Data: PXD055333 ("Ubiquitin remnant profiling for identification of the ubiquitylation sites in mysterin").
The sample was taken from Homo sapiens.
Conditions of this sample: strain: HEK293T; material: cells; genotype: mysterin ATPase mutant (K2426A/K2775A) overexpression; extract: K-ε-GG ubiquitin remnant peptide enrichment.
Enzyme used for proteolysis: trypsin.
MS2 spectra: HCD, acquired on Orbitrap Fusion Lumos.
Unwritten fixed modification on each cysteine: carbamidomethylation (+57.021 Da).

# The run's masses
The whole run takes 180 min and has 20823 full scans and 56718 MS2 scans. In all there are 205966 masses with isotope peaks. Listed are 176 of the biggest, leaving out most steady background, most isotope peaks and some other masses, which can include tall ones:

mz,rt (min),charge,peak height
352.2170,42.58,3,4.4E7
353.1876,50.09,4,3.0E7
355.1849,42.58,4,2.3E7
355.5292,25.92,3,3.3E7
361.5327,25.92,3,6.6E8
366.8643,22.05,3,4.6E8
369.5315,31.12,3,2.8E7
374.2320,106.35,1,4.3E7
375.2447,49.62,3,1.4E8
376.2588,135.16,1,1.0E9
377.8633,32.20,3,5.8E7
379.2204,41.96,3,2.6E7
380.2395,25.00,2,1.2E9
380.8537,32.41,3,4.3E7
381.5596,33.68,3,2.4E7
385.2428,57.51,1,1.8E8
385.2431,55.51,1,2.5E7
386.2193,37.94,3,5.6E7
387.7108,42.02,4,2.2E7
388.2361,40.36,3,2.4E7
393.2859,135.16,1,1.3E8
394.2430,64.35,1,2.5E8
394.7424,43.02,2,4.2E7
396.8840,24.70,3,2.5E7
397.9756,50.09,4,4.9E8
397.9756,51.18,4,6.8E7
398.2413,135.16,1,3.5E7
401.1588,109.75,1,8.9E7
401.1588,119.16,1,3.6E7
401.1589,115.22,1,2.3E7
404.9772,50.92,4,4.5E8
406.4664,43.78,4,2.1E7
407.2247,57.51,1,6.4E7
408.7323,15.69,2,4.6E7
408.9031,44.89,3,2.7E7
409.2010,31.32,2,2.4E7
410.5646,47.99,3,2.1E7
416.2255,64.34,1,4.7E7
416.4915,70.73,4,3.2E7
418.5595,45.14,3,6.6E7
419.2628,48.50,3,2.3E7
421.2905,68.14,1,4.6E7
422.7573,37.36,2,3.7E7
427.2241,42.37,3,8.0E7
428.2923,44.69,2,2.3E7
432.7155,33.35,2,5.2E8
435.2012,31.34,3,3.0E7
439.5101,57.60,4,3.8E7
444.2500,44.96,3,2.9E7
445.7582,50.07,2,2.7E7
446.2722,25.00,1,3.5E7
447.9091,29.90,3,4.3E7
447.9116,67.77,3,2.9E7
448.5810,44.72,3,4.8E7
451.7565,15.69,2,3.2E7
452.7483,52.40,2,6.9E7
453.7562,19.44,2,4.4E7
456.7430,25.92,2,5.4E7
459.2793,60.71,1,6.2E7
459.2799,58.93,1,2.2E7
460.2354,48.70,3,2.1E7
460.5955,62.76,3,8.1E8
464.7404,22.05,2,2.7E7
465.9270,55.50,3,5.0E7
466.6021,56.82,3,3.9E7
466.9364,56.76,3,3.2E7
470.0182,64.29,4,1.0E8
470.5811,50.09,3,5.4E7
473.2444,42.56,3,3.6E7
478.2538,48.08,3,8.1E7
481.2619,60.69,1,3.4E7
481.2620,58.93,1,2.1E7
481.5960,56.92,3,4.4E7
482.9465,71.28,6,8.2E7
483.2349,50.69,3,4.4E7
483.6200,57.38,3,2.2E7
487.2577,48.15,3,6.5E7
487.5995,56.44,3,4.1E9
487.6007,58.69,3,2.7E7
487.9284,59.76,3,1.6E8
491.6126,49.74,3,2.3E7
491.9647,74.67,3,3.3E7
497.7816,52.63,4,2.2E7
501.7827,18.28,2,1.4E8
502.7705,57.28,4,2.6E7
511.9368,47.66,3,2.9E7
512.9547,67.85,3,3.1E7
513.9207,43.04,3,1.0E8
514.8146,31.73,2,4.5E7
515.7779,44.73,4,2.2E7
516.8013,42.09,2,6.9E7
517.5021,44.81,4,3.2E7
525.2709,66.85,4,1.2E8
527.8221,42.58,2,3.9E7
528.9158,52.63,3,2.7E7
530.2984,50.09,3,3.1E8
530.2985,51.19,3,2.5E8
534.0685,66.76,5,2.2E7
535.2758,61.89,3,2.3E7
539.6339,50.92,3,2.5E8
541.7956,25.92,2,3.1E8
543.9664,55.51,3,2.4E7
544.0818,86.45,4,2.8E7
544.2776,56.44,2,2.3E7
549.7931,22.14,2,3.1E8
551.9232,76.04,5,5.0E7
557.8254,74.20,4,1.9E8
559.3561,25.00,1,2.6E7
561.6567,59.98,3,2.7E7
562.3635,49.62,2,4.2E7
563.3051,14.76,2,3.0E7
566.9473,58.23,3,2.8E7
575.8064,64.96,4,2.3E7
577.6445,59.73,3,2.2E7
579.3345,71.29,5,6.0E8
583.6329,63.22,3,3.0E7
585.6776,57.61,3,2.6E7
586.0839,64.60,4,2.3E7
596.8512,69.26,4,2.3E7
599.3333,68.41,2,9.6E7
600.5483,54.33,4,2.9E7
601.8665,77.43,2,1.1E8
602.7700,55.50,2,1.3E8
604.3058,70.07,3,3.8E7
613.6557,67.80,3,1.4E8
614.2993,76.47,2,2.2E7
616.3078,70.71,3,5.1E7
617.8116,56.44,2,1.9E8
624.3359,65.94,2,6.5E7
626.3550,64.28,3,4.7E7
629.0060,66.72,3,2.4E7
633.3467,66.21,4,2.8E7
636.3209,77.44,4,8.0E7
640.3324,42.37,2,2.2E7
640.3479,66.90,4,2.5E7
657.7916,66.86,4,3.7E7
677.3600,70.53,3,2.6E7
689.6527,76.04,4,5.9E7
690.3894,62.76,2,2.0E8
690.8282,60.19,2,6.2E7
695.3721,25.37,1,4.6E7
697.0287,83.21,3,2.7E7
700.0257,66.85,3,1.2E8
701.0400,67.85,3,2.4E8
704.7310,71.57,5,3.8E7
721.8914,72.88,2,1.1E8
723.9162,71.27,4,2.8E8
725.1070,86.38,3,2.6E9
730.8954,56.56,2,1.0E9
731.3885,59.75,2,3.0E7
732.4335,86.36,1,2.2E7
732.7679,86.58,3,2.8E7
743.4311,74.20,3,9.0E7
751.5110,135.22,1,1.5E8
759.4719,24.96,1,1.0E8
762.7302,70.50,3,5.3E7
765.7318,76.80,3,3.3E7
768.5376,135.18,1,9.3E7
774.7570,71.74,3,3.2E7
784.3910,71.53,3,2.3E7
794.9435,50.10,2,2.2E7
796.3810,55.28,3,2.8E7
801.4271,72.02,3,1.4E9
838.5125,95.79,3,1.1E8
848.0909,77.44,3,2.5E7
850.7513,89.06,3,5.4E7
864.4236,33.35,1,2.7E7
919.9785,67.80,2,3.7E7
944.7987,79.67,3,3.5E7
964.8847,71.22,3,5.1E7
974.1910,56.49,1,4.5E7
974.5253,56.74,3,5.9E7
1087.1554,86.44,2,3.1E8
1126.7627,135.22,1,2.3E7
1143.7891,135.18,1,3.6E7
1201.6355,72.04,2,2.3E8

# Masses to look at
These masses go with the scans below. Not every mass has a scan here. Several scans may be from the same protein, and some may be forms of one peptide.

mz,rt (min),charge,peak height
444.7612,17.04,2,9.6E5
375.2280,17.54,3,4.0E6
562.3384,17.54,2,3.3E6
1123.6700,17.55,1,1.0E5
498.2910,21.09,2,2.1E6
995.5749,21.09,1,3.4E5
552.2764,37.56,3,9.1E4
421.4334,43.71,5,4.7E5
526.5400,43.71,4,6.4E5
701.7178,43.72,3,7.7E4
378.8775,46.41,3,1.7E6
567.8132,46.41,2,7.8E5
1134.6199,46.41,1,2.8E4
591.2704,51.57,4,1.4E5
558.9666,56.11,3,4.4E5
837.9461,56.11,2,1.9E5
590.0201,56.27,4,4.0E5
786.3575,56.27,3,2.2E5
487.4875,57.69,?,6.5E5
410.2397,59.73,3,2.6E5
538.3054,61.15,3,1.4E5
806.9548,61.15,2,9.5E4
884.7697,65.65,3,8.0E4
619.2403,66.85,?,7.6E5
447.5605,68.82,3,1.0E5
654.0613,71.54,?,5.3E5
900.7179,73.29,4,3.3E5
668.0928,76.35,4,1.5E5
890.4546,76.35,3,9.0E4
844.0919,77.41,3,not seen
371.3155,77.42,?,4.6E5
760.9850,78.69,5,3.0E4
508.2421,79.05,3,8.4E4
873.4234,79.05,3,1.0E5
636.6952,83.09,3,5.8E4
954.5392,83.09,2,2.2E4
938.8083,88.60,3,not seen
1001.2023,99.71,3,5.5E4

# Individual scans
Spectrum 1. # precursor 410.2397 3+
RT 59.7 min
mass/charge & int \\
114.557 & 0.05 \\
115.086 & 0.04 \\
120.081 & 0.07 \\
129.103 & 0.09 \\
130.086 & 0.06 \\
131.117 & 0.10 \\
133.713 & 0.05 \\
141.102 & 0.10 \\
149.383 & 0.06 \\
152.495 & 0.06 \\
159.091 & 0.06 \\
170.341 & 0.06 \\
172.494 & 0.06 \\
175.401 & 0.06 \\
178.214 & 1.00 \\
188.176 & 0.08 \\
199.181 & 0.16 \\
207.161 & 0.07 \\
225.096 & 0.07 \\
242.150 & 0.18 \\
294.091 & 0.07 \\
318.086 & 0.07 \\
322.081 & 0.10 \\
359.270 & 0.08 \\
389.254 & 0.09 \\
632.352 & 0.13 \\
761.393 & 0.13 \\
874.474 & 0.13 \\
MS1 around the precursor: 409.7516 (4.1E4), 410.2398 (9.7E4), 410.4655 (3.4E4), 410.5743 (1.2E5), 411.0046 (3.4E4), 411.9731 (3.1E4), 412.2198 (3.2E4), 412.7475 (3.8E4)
Ions assigned:
m/z 389.254: y_2
m/z 632.352: y_4
m/z 761.393: y_5
m/z 874.474: y_6
m/z 242.150: b_2
m/z 129.103: y_1-H2O
m/z 130.086: y_1-NH3
m/z 159.091: W immonium
Peptide matches:
* IQILEGWK(+114.04)K	confident
Source protein: NAD(P)H dehydrogenase [quinone] 1 (NQO1, P15559)

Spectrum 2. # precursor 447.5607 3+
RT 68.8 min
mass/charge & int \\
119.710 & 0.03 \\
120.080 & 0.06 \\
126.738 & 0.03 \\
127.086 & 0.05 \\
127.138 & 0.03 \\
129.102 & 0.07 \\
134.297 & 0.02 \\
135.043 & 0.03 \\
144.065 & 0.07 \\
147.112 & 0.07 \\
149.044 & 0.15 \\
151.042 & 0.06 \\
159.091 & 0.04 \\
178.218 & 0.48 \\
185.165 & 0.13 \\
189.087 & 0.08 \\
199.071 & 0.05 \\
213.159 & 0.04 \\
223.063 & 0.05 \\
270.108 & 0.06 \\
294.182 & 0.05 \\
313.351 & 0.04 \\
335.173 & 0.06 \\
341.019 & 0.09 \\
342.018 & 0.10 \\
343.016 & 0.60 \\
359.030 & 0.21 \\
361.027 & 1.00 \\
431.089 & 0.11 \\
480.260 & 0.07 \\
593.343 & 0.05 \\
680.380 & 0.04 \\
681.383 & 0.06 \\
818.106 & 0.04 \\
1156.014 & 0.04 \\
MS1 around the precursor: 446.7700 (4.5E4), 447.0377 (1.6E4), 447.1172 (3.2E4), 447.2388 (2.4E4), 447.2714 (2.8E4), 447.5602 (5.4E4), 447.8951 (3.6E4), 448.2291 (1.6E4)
Ions assigned:
m/z 147.112: y_1
m/z 294.182: y_2
m/z 480.260: y_3
m/z 593.343: y_4
m/z 129.102: y_1-H2O
m/z 199.071: b_2-H2O
m/z 270.108: b_3-H2O
m/z 189.087: a_2
m/z 120.080: F immonium
m/z 159.091: W immonium
Peptide matches:
* DTAMSK(+114.04)LWFK	probable
Source protein: Insulin-degrading enzyme (IDE, P14735)

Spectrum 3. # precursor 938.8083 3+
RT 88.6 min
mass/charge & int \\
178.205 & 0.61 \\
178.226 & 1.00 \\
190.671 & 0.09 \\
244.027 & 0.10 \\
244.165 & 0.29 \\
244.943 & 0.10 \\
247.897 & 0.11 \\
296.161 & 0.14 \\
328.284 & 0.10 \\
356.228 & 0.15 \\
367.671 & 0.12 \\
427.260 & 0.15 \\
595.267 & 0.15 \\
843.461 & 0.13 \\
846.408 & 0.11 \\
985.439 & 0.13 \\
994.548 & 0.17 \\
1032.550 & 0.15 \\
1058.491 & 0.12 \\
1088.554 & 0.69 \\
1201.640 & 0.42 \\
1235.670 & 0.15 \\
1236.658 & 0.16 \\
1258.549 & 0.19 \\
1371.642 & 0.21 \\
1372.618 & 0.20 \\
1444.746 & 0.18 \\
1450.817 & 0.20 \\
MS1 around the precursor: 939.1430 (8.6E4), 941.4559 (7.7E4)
Ions assigned:
m/z 244.165: y_2
m/z 843.461: y_8
m/z 1088.554: y_11
m/z 1201.640: y_12
m/z 985.439: b_10
m/z 1258.549: b_13
m/z 1371.642: b_14
Peptide matches:
* APGMNTIDQGMAALK(+114.04)LGSTEVASNVPK	probable
Source protein: YTH domain-containing family protein 2 (YTHDF2, Q9Y5A9)

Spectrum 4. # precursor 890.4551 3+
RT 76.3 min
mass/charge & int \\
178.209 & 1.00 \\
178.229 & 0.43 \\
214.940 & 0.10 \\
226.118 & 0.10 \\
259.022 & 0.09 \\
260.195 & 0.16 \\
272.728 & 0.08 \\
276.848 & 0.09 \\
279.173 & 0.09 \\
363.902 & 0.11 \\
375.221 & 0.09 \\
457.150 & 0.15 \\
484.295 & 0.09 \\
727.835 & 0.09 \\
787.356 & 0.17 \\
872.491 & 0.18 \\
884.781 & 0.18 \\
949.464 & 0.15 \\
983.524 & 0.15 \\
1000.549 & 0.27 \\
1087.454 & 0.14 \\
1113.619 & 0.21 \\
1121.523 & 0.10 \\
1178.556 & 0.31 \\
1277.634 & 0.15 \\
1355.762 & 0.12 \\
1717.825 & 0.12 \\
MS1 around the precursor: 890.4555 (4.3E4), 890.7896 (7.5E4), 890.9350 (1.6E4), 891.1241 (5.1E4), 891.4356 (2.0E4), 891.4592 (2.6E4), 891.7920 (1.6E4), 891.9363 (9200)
Ions assigned:
m/z 260.195: y_2
m/z 375.221: y_3
m/z 872.491: y_7
m/z 1000.549: y_8
m/z 1113.619: y_9
m/z 1355.762: y_10
m/z 787.356: b_7
m/z 1087.454: b_10
m/z 983.524: y_8-NH3
m/z 226.118: b_2-H2O
m/z 884.781: p-NH3³⁺
Peptide matches:
* DKDNTNVNADVQK(+114.04)LQQQLQDIK	probable
Source protein: E3 ubiquitin-protein ligase MIB1 (MIB1, Q86YT6)

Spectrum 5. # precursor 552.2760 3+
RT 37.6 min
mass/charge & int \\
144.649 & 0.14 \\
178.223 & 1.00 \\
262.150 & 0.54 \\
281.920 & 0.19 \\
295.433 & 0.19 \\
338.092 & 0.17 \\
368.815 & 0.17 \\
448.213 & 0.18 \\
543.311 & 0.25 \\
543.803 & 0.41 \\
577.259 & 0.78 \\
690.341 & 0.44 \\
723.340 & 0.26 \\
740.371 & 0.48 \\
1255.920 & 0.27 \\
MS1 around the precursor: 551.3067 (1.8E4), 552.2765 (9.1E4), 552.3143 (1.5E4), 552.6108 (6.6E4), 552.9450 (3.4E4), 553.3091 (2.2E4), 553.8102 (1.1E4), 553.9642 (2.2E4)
Ions assigned:
m/z 262.150: y_2
m/z 448.213: y_4
m/z 577.259: y_5
m/z 690.341: y_6
m/z 723.340: b_7
Peptide matches:
* HLETGGQK(+114.04)IEADSR	probable
Source protein: Golgi-specific brefeldin A-resistance guanine nucleotide exchange factor 1 (GBF1, Q92538)

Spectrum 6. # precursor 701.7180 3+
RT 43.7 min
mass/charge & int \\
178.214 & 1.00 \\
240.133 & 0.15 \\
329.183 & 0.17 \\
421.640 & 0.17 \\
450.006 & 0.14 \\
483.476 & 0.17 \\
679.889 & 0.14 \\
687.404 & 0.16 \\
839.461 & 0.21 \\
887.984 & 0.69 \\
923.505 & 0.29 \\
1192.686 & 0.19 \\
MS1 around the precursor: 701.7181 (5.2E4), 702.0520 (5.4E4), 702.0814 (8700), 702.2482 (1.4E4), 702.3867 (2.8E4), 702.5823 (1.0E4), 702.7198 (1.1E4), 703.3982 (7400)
Ions assigned:
m/z 1192.686: y_9
m/z 839.461: y_13²⁺
m/z 887.984: y_14²⁺
m/z 923.505: y_15²⁺
m/z 329.183: b_3
m/z 240.133: b_2-H2O
Peptide matches:
* KEAPPMEKPEVVK(+114.04)THLR	probable
Source protein: Small ribosomal subunit protein uS19 (RPS15, P62841)

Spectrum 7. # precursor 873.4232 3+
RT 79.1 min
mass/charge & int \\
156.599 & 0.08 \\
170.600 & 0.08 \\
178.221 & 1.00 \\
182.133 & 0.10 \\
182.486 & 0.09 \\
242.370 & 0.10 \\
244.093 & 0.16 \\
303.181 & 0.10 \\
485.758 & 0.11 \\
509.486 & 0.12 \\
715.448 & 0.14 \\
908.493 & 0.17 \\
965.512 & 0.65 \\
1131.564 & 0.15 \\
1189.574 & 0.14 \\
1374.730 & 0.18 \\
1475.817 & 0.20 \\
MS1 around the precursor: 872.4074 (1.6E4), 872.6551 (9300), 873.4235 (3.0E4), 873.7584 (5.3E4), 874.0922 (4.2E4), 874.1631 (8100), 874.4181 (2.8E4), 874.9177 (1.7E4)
Ions assigned:
m/z 303.181: y_2
m/z 715.448: y_6
m/z 1374.730: y_11
m/z 1475.817: y_12
m/z 965.512: y_16²⁺
m/z 244.093: b_2
Peptide matches:
* DQDGCLPEEVTGCK(+114.04)TVSLVLQR	probable
Source protein: Acyl-CoA-binding domain-containing protein 6 (ACBD6, Q9BR61)

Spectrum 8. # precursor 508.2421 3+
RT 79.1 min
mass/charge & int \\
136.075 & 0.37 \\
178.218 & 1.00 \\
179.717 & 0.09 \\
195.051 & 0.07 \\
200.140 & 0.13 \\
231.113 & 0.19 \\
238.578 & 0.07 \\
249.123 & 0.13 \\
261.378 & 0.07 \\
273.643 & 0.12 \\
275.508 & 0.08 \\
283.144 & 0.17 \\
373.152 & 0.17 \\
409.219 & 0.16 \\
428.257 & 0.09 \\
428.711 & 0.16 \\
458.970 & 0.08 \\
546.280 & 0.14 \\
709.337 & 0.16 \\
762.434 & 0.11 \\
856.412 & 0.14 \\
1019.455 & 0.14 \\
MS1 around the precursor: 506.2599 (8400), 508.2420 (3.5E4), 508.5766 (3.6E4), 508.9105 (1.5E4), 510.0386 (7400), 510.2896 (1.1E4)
Ions assigned:
m/z 409.219: y_3
m/z 546.280: y_4
m/z 273.643: y_4²⁺
m/z 709.337: y_5
m/z 856.412: y_6
m/z 428.711: y_6²⁺
m/z 373.152: b_3-H2O
m/z 249.123: a_2
m/z 136.075: Y immonium
Peptide matches:
* EFNLYFYHFSR	confident
Source protein: E3 ubiquitin-protein ligase UBR2 (UBR2, Q8IWV8)

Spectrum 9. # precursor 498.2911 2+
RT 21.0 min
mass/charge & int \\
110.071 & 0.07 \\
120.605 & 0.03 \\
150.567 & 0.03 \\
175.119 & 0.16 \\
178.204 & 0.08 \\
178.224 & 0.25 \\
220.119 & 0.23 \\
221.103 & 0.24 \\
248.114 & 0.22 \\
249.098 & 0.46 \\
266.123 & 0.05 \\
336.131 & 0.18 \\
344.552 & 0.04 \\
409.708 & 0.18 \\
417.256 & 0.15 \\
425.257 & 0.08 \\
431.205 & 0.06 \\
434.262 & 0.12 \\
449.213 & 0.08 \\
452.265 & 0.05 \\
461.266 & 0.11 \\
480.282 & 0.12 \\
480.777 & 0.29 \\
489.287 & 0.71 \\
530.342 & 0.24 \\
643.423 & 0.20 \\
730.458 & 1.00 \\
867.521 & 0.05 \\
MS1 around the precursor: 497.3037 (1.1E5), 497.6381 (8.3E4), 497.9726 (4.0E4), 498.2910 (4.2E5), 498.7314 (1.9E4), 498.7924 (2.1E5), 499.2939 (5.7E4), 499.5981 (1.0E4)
Ions assigned:
m/z 175.119: y_1
m/z 417.256: y_2
m/z 530.342: y_3
m/z 643.423: y_4
m/z 730.458: y_5
m/z 867.521: y_6
m/z 434.262: y_6²⁺
m/z 266.123: b_2
m/z 425.257: y_6-H2O²⁺
m/z 248.114: b_2-H2O
m/z 249.098: b_2-NH3
m/z 336.131: b_3-NH3
m/z 449.213: b_4-NH3
m/z 489.287: p-H2O²⁺
m/z 110.071: H immonium
Peptide matches:
* QHSLLK(+114.04)R	confident
Source protein: Small ribosomal subunit protein uS19 (RPS15, P62841)

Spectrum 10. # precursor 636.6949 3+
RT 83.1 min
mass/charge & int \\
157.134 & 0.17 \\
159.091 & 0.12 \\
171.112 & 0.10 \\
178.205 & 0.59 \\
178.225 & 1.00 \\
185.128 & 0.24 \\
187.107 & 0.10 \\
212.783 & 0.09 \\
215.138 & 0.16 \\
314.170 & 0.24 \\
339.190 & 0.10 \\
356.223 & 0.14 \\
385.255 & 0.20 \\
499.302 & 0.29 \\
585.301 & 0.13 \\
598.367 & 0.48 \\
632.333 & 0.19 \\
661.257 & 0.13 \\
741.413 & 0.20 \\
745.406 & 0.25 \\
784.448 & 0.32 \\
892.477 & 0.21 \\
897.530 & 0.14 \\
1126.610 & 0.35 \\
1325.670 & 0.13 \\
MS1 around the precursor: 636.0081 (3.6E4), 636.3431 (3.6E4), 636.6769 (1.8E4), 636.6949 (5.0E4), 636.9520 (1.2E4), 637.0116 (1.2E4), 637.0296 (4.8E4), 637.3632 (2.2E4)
Ions assigned:
m/z 385.255: y_3
m/z 499.302: y_4
m/z 598.367: y_5
m/z 784.448: y_6
m/z 897.530: y_7
m/z 1126.610: y_9
m/z 741.413: y_11²⁺
m/z 185.128: b_2
m/z 314.170: b_3
m/z 157.134: a_2
m/z 585.301: int(IK(+114.04)ND)
m/z 159.091: W immonium
Peptide matches:
* IAEIIK(+114.04)NDLWVNPLR	confident
Source protein: Testis-specific Y-encoded-like protein 2 (TSPYL2, Q9H2G4)

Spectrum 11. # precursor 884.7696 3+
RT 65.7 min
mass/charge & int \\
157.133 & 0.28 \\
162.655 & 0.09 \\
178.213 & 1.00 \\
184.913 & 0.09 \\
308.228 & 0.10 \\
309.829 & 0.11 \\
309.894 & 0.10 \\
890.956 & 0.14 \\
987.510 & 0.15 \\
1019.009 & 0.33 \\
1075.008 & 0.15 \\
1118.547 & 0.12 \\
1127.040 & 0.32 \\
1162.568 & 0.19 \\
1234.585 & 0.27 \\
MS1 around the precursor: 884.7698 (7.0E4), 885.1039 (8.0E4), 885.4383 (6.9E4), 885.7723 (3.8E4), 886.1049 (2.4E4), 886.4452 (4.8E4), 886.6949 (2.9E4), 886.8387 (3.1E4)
Ions assigned:
m/z 890.956: y_14²⁺
m/z 1019.009: y_17²⁺
m/z 1127.040: y_19²⁺
m/z 1162.568: y_20²⁺
m/z 1234.585: y_22²⁺
m/z 1075.008: y_18-NH3²⁺
m/z 1118.547: y_19-NH3²⁺
m/z 157.133: a_2
Peptide matches:
* AIGSASEGAQSSLQEVYHK(+114.04)SM(+15.99)TLK	possible
* AIGSASEGAQSSLQEVYHKSM(+15.99)TLK(+114.04)	unlikely
Source protein: Proteasome subunit alpha type-5 (PSMA5, P28066), if the peptide is right

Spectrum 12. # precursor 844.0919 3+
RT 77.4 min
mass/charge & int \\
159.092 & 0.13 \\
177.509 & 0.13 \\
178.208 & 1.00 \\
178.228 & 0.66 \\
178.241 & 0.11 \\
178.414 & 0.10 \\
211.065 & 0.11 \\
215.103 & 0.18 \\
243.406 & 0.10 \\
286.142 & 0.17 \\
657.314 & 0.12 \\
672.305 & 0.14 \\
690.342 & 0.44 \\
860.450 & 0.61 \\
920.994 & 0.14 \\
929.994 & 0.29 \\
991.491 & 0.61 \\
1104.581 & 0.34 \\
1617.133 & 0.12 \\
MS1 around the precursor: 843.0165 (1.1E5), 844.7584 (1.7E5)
Ions assigned:
m/z 690.342: y_7
m/z 860.450: y_9
m/z 991.491: y_10
m/z 1104.581: y_11
m/z 929.994: y_17²⁺
m/z 215.103: b_2
m/z 286.142: b_3
m/z 672.305: b_6
m/z 657.314: b_11²⁺
m/z 920.994: y_17-H2O²⁺
m/z 159.092: W immonium
Peptide matches:
* VDAAWEPSK(+114.04)NTLIMGLGTQGAEK	probable
Source protein: E3 ubiquitin-protein ligase MIB1 (MIB1, Q86YT6)

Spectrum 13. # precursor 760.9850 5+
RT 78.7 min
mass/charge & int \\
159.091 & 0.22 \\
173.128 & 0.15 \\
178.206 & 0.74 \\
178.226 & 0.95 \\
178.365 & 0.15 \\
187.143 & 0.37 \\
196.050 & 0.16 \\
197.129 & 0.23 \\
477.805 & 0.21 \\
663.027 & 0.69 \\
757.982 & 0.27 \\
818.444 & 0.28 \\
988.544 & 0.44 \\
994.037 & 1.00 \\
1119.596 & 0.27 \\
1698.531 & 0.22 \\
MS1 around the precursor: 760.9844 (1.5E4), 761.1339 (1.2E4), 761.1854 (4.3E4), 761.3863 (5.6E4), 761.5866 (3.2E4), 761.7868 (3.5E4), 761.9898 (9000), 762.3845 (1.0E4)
Ions assigned:
m/z 818.444: y_8
m/z 988.544: y_10
m/z 994.037: y_18²⁺
m/z 663.027: y_18³⁺
m/z 159.091: W immonium
Peptide matches:
* QLQDMQDVGKVDAAWEPSK(+114.04)NTLIMGLGTQGAEKK	possible
Source protein: E3 ubiquitin-protein ligase MIB1 (MIB1, Q86YT6), if the peptide is right

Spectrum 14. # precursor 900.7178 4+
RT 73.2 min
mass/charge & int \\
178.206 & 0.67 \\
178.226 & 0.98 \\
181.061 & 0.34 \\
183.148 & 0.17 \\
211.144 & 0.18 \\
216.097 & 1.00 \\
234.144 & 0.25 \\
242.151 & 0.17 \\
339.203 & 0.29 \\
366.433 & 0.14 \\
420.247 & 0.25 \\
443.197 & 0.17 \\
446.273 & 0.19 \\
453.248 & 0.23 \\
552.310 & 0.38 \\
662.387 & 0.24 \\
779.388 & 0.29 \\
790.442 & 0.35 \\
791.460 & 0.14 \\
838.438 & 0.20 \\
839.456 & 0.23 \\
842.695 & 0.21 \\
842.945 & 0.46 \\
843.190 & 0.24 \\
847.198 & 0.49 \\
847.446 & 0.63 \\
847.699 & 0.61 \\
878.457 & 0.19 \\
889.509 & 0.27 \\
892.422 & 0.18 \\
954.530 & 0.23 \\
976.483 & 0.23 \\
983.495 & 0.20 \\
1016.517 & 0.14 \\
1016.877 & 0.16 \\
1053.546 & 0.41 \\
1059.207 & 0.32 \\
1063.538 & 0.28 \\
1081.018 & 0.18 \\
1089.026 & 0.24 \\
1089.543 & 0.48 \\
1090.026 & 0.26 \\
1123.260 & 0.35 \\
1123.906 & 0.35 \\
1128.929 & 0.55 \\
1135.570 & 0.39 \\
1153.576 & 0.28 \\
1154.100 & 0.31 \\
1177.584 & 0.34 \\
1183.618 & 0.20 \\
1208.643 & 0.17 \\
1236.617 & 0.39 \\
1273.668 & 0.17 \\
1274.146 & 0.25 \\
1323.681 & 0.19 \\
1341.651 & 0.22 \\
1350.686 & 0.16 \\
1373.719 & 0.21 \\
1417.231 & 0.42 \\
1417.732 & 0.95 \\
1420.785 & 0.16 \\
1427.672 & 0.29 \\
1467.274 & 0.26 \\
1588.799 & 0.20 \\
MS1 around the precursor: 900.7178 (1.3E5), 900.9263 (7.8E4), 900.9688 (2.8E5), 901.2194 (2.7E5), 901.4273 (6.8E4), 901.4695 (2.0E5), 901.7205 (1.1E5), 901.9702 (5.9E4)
Ions assigned:
m/z 234.144: y_2
m/z 420.247: y_4
m/z 662.387: y_5
m/z 790.442: y_6
m/z 889.509: y_7
m/z 1135.570: y_9
m/z 1236.617: y_10
m/z 1350.686: y_11
m/z 983.495: y_16²⁺
m/z 1089.026: y_18²⁺
m/z 1273.668: y_21²⁺
m/z 1373.719: y_23²⁺
m/z 1417.231: y_24²⁺
m/z 1128.929: y_29³⁺
m/z 216.097: b_2
m/z 339.203: int(QPL)
m/z 453.248: int(PLQN)
m/z 1417.732: y_24²⁺ 13C
Peptide matches:
* SQPLQNVSTVLQKPNPLYNQNTDMVQK(+114.04)SVSK	probable
Source protein: Isoform 2 of Clathrin interactor 1 (CLINT1, Q14677-2)

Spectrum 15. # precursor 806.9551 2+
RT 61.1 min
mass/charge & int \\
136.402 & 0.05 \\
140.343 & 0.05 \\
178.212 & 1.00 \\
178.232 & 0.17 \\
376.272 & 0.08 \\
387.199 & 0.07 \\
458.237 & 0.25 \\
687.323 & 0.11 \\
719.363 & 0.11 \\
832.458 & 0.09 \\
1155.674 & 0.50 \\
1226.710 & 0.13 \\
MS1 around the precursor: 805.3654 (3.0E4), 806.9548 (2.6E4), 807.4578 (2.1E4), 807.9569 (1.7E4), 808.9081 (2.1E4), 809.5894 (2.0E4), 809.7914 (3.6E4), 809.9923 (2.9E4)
Ions assigned:
m/z 719.363: y_7
m/z 832.458: y_8
m/z 1155.674: y_11
m/z 1226.710: y_12
m/z 387.199: b_3
m/z 458.237: b_4
Peptide matches:
* SGK(+114.04)APILIATDVASR	probable
Source protein: Probable ATP-dependent RNA helicase DDX17 (DDX17, Q92841)

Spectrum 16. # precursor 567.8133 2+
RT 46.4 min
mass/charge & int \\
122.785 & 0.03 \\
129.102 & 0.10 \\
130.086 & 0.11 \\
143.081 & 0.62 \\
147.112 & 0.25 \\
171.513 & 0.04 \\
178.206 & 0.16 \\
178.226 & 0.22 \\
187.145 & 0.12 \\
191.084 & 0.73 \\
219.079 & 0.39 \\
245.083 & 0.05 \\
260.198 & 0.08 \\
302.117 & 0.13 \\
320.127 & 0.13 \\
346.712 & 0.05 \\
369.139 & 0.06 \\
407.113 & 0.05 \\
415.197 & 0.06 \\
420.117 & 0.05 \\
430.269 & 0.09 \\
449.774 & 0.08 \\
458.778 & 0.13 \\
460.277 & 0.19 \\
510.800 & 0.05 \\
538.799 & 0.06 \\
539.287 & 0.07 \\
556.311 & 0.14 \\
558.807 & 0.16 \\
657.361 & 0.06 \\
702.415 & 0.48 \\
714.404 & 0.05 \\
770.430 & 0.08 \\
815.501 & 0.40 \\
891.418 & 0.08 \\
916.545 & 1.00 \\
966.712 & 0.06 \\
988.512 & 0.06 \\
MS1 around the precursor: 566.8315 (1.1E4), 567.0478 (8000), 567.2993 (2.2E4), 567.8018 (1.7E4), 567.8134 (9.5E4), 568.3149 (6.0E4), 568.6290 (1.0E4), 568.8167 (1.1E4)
Ions assigned:
m/z 147.112: y_1
m/z 260.198: y_2
m/z 460.277: y_4
m/z 702.415: y_5
m/z 815.501: y_6
m/z 916.545: y_7
m/z 458.778: y_7²⁺
m/z 219.079: b_2
m/z 320.127: b_3
m/z 988.512: b_8
m/z 129.102: y_1-H2O
m/z 130.086: y_1-NH3
m/z 449.774: y_7-H2O²⁺
m/z 302.117: b_3-H2O
m/z 415.197: b_4-H2O
m/z 191.084: a_2
m/z 558.807: p-H2O²⁺
m/z 556.311: int(LK(+114.04)EA)
Peptide matches:
* SMTLK(+114.04)EAIK	confident
Source protein: Proteasome subunit alpha type-5 (PSMA5, P28066)

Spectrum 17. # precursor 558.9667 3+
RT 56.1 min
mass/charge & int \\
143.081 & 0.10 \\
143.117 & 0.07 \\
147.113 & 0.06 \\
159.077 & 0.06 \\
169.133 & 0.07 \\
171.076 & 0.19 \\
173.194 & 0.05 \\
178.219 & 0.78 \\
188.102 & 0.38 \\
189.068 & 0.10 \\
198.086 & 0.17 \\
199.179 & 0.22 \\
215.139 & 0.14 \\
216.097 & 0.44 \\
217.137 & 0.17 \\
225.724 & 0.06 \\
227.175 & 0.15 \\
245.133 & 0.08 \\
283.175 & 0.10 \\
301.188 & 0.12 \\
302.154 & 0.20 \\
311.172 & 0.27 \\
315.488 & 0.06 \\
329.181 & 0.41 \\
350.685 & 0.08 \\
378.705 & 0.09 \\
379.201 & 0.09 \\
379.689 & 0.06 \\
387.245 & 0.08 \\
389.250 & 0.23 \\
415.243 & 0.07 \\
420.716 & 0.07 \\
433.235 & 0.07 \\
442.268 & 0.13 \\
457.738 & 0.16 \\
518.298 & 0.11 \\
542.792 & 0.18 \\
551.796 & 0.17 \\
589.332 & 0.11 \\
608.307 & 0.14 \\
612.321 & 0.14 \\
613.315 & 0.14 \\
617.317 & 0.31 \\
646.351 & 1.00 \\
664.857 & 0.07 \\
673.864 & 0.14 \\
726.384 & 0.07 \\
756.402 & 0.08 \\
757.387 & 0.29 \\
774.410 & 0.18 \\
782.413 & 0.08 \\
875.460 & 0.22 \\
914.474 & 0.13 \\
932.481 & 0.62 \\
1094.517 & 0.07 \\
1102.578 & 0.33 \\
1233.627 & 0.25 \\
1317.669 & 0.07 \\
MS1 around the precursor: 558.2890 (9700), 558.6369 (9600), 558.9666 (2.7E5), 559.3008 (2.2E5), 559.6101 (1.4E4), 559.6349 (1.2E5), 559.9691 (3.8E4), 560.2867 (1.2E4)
Ions assigned:
m/z 147.113: y_1
m/z 389.250: y_2
m/z 518.298: y_3
m/z 589.332: y_4
m/z 646.351: y_5
m/z 774.410: y_6
m/z 875.460: y_7
m/z 932.481: y_8
m/z 1102.578: y_10
m/z 551.796: y_10²⁺
m/z 1233.627: y_11
m/z 617.317: y_11²⁺
m/z 673.864: y_12²⁺
m/z 216.097: b_2
m/z 329.181: b_3
m/z 442.268: b_4
m/z 756.402: y_6-H2O
m/z 757.387: y_6-NH3
m/z 378.705: y_6-H2O²⁺
m/z 379.201: y_6-NH3²⁺
m/z 914.474: y_8-H2O
m/z 457.738: y_8-H2O²⁺
m/z 542.792: y_10-H2O²⁺
m/z 608.307: y_11-H2O²⁺
m/z 664.857: y_12-H2O²⁺
m/z 198.086: b_2-H2O
m/z 311.172: b_3-H2O
m/z 612.321: b_6-H2O
m/z 726.384: b_7-NH3
m/z 782.413: b_8-H2O
m/z 188.102: a_2
m/z 301.188: a_3
m/z 159.077: int(GT)
m/z 189.068: int(MG)
m/z 199.179: int(LI-CO)
m/z 215.139: int(TL)
m/z 217.137: int(IM-CO)
m/z 227.175: int(LI)
m/z 245.133: int(IM)
m/z 302.154: int(IMG)
Peptide matches:
* NTLIMGLGTQGAEK(+114.04)K	confident
Source protein: E3 ubiquitin-protein ligase MIB1 (MIB1, Q86YT6)

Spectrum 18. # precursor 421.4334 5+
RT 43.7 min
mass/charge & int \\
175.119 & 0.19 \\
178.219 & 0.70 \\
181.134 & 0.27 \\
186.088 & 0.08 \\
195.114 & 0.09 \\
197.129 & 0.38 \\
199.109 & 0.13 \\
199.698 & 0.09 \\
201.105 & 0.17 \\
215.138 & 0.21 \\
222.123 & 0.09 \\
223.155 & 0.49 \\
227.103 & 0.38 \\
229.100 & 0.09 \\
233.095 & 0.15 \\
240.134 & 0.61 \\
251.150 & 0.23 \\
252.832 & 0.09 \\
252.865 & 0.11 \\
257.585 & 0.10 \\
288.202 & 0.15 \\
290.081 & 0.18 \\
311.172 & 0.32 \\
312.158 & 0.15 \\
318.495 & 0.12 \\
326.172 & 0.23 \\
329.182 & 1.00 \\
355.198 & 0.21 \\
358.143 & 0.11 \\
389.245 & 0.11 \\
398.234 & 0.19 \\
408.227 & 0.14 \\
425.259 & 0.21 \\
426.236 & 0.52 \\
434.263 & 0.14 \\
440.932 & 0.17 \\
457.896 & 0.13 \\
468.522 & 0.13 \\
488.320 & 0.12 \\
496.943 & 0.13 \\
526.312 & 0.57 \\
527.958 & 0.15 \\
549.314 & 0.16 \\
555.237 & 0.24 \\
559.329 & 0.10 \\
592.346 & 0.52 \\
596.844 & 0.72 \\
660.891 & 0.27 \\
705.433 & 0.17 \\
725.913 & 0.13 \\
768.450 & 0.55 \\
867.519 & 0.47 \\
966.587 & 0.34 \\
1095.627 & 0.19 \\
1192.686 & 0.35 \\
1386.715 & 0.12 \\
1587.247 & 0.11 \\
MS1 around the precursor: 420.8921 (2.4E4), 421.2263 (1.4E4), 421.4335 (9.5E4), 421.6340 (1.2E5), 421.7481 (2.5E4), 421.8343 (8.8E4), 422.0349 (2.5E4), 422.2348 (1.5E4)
Ions assigned:
m/z 175.119: y_1
m/z 288.202: y_2
m/z 425.259: y_3
m/z 526.312: y_4
m/z 768.450: y_5
m/z 867.519: y_6
m/z 434.263: y_6²⁺
m/z 966.587: y_7
m/z 1095.627: y_8
m/z 1192.686: y_9
m/z 596.844: y_9²⁺
m/z 398.234: y_9³⁺
m/z 660.891: y_10²⁺
m/z 440.932: y_10³⁺
m/z 329.182: b_3
m/z 426.236: b_4
m/z 240.134: b_2-H2O
m/z 311.172: b_3-H2O
m/z 312.158: b_3-NH3
m/z 408.227: b_4-H2O
m/z 195.114: int(PP)
m/z 199.109: int(PE-CO)
m/z 201.105: int(PM-CO)
m/z 223.155: int(HL-CO)
m/z 227.103: int(PE)
m/z 229.100: int(PM)
m/z 251.150: int(HL)
m/z 326.172: int(PEV)
m/z 355.198: int(EKP)
m/z 358.143: int(PME)
Peptide matches:
* KEAPPMEKPEVVK(+114.04)THLR	confident
Source protein: Small ribosomal subunit protein uS19 (RPS15, P62841)

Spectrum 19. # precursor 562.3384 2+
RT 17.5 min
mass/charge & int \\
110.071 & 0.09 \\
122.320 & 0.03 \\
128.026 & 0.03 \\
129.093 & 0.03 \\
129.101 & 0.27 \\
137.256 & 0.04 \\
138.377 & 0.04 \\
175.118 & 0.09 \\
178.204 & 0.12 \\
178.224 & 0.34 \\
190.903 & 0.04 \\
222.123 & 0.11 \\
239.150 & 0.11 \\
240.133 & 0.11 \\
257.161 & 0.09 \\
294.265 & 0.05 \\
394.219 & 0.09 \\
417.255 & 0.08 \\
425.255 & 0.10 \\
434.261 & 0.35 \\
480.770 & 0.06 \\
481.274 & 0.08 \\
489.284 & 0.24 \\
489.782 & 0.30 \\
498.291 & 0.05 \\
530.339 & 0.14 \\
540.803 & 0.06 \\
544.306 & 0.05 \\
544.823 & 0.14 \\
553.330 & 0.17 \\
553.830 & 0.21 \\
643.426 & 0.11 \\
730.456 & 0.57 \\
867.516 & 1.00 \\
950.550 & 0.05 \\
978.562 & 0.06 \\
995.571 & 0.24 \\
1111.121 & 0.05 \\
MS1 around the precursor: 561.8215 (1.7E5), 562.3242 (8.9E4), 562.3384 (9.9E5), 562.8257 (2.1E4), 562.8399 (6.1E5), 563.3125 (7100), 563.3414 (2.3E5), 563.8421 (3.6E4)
Relative to scan 9, the neutral mass is about 128.09 Da heavier. Shared peaks include that scan's y_1, y_2, y_3, y_4, y_5, y_6 and y_6²⁺. Moved by the same mass: that scan's b_2 to 394.219 (b_3 here).
Ions assigned:
m/z 175.118: y_1
m/z 417.255: y_2
m/z 530.339: y_3
m/z 643.426: y_4
m/z 730.456: y_5
m/z 867.516: y_6
m/z 434.261: y_6²⁺
m/z 995.571: y_7
m/z 498.291: y_7²⁺
m/z 257.161: b_2
m/z 394.219: b_3
m/z 425.255: y_6-H2O²⁺
m/z 489.284: y_7-H2O²⁺
m/z 489.782: y_7-NH3²⁺
m/z 239.150: b_2-H2O
m/z 240.133: b_2-NH3
m/z 553.330: p-H2O²⁺
m/z 553.830: p-NH3²⁺
m/z 110.071: H immonium
Peptide matches:
* KQHSLLK(+114.04)R	confident
Source protein: Small ribosomal subunit protein uS19 (RPS15, P62841)

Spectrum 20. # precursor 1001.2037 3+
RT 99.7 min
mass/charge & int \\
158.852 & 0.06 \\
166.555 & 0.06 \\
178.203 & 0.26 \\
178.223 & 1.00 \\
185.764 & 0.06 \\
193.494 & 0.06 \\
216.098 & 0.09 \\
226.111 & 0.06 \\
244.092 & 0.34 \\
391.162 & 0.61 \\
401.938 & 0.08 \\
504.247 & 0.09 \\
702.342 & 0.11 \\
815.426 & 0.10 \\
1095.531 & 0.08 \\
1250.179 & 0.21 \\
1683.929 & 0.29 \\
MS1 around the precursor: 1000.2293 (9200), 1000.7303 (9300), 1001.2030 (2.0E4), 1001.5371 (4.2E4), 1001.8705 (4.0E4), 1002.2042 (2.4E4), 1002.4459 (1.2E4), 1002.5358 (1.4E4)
Ions assigned:
m/z 1683.929: y_14
m/z 244.092: b_2
m/z 391.162: b_3
m/z 504.247: b_4
m/z 702.342: b_6
m/z 216.098: a_2
Peptide matches:
* NEFIPTNFEILPLEK(+114.04)EATPYPALIK	possible
* NEFIPTNFEILPLEKEATPYPALIK(+114.04)	unlikely
Source protein: Insulin-degrading enzyme (IDE, P14735), if the peptide is right

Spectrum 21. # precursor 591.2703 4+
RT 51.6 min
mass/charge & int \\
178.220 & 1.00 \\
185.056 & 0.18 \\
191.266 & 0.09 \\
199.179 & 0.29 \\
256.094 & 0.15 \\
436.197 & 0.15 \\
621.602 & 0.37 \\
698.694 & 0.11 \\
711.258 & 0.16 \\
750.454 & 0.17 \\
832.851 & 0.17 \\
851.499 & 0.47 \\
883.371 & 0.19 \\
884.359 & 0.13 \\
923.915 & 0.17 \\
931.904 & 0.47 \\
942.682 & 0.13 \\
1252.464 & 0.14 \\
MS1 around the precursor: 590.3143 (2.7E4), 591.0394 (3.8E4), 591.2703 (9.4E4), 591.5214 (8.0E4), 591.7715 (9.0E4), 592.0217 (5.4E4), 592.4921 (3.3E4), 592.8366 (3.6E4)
Ions assigned:
m/z 436.197: y_3
m/z 711.258: y_5
m/z 1252.464: y_10
m/z 832.851: y_13²⁺
m/z 883.371: y_14²⁺
m/z 931.904: y_15²⁺
m/z 621.602: y_15³⁺
m/z 199.179: a_2
Peptide matches:
* ILDSAPTGIK(+114.04)HDGTMCDTCR	probable
Source protein: E3 ubiquitin-protein ligase MIB1 (MIB1, Q86YT6)

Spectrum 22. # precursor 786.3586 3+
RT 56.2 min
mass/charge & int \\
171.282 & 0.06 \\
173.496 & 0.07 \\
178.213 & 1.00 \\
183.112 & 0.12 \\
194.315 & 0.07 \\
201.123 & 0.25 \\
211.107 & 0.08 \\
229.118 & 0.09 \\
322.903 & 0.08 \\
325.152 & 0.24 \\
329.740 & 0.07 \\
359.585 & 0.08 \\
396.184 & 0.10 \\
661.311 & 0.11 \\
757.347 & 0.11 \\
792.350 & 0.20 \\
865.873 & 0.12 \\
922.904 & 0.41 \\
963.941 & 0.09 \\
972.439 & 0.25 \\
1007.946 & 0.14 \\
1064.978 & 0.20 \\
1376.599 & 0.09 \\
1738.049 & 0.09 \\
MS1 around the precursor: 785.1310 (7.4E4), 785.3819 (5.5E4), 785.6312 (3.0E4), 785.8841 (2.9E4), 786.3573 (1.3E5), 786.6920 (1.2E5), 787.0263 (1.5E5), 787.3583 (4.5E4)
Ions assigned:
m/z 661.311: y_5
m/z 792.350: y_6
m/z 757.347: y_11²⁺
m/z 922.904: y_14²⁺
m/z 972.439: y_15²⁺
m/z 1007.946: y_16²⁺
m/z 1064.978: y_17²⁺
m/z 229.118: b_2
m/z 211.107: b_2-H2O
m/z 325.152: b_3-H2O
m/z 396.184: b_4-H2O
m/z 201.123: a_2
Peptide matches:
* EVNAVDSEHEK(+114.04)NVMNDAWR	probable
Source protein: Insulin-degrading enzyme (IDE, P14735)

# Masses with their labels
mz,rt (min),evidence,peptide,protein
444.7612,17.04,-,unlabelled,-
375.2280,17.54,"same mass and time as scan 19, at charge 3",KQHSLLK(+114.04)R,RPS15
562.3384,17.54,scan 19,KQHSLLK(+114.04)R,RPS15
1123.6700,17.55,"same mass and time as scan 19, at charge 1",KQHSLLK(+114.04)R,RPS15
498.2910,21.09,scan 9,QHSLLK(+114.04)R,RPS15
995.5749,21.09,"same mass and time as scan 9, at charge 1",QHSLLK(+114.04)R,RPS15
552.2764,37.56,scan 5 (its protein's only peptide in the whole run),HLETGGQK(+114.04)IEADSR,GBF1 (rests on one peptide)
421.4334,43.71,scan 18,KEAPPMEKPEVVK(+114.04)THLR,RPS15
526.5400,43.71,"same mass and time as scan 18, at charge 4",KEAPPMEKPEVVK(+114.04)THLR,RPS15
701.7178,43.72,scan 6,KEAPPMEKPEVVK(+114.04)THLR,RPS15
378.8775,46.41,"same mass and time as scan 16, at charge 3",SMTLK(+114.04)EAIK,PSMA5
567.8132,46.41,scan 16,SMTLK(+114.04)EAIK,PSMA5
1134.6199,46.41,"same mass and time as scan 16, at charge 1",SMTLK(+114.04)EAIK,PSMA5
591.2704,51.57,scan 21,ILDSAPTGIK(+114.04)HDGTMCDTCR,MIB1
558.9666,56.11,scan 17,NTLIMGLGTQGAEK(+114.04)K,MIB1
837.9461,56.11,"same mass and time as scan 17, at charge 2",NTLIMGLGTQGAEK(+114.04)K,MIB1
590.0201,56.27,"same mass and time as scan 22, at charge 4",EVNAVDSEHEK(+114.04)NVMNDAWR,IDE
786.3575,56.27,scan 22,EVNAVDSEHEK(+114.04)NVMNDAWR,IDE
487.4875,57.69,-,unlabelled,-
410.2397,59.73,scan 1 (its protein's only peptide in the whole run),IQILEGWK(+114.04)K,NQO1 (rests on one peptide)
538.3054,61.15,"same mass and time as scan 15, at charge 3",SGK(+114.04)APILIATDVASR,DDX17
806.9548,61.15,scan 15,SGK(+114.04)APILIATDVASR,DDX17
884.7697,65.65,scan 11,AIGSASEGAQSSLQEVYHK(+114.04)SM(+15.99)TLK (only a guess),"PSMA5, if the peptide is right"
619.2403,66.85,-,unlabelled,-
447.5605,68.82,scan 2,DTAMSK(+114.04)LWFK,IDE
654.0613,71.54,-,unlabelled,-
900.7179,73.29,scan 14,SQPLQNVSTVLQKPNPLYNQNTDMVQK(+114.04)SVSK,CLINT1
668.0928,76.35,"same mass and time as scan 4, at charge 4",DKDNTNVNADVQK(+114.04)LQQQLQDIK,MIB1
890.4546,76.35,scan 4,DKDNTNVNADVQK(+114.04)LQQQLQDIK,MIB1
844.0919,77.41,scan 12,VDAAWEPSK(+114.04)NTLIMGLGTQGAEK,MIB1
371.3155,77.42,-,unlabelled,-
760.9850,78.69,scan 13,QLQDMQDVGKVDAAWEPSK(+114.04)NTLIMGLGTQGAEKK (uncertain),"MIB1, if the peptide is right"
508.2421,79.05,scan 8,EFNLYFYHFSR,UBR2
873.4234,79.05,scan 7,DQDGCLPEEVTGCK(+114.04)TVSLVLQR,ACBD6
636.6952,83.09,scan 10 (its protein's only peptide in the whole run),IAEIIK(+114.04)NDLWVNPLR,TSPYL2 (rests on one peptide)
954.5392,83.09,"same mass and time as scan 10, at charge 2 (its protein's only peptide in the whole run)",IAEIIK(+114.04)NDLWVNPLR,TSPYL2 (rests on one peptide)
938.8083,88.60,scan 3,APGMNTIDQGMAALK(+114.04)LGSTEVASNVPK,YTHDF2
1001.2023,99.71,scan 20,NEFIPTNFEILPLEK(+114.04)EATPYPALIK (uncertain),"IDE, if the peptide is right"

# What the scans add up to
- Scans 2 and 22: 2 peptides of Insulin-degrading enzyme (IDE, P14735). These scans cover residues 182-200 and 553-562 of its 1019 residues. Scan 20 may belong here too.
- Scans 4, 12, 17 and 21: 4 peptides of E3 ubiquitin-protein ligase MIB1 (MIB1, Q86YT6). These scans cover residues 70-89, 727-750 and 937-958 of its 1006 residues. Scan 13 may belong here too.
- Scans 6, 9, 18 and 19: 3 peptides of Small ribosomal subunit protein uS19 (RPS15, P62841). These scans cover residues 52-59 and 65-81 of its 145 residues.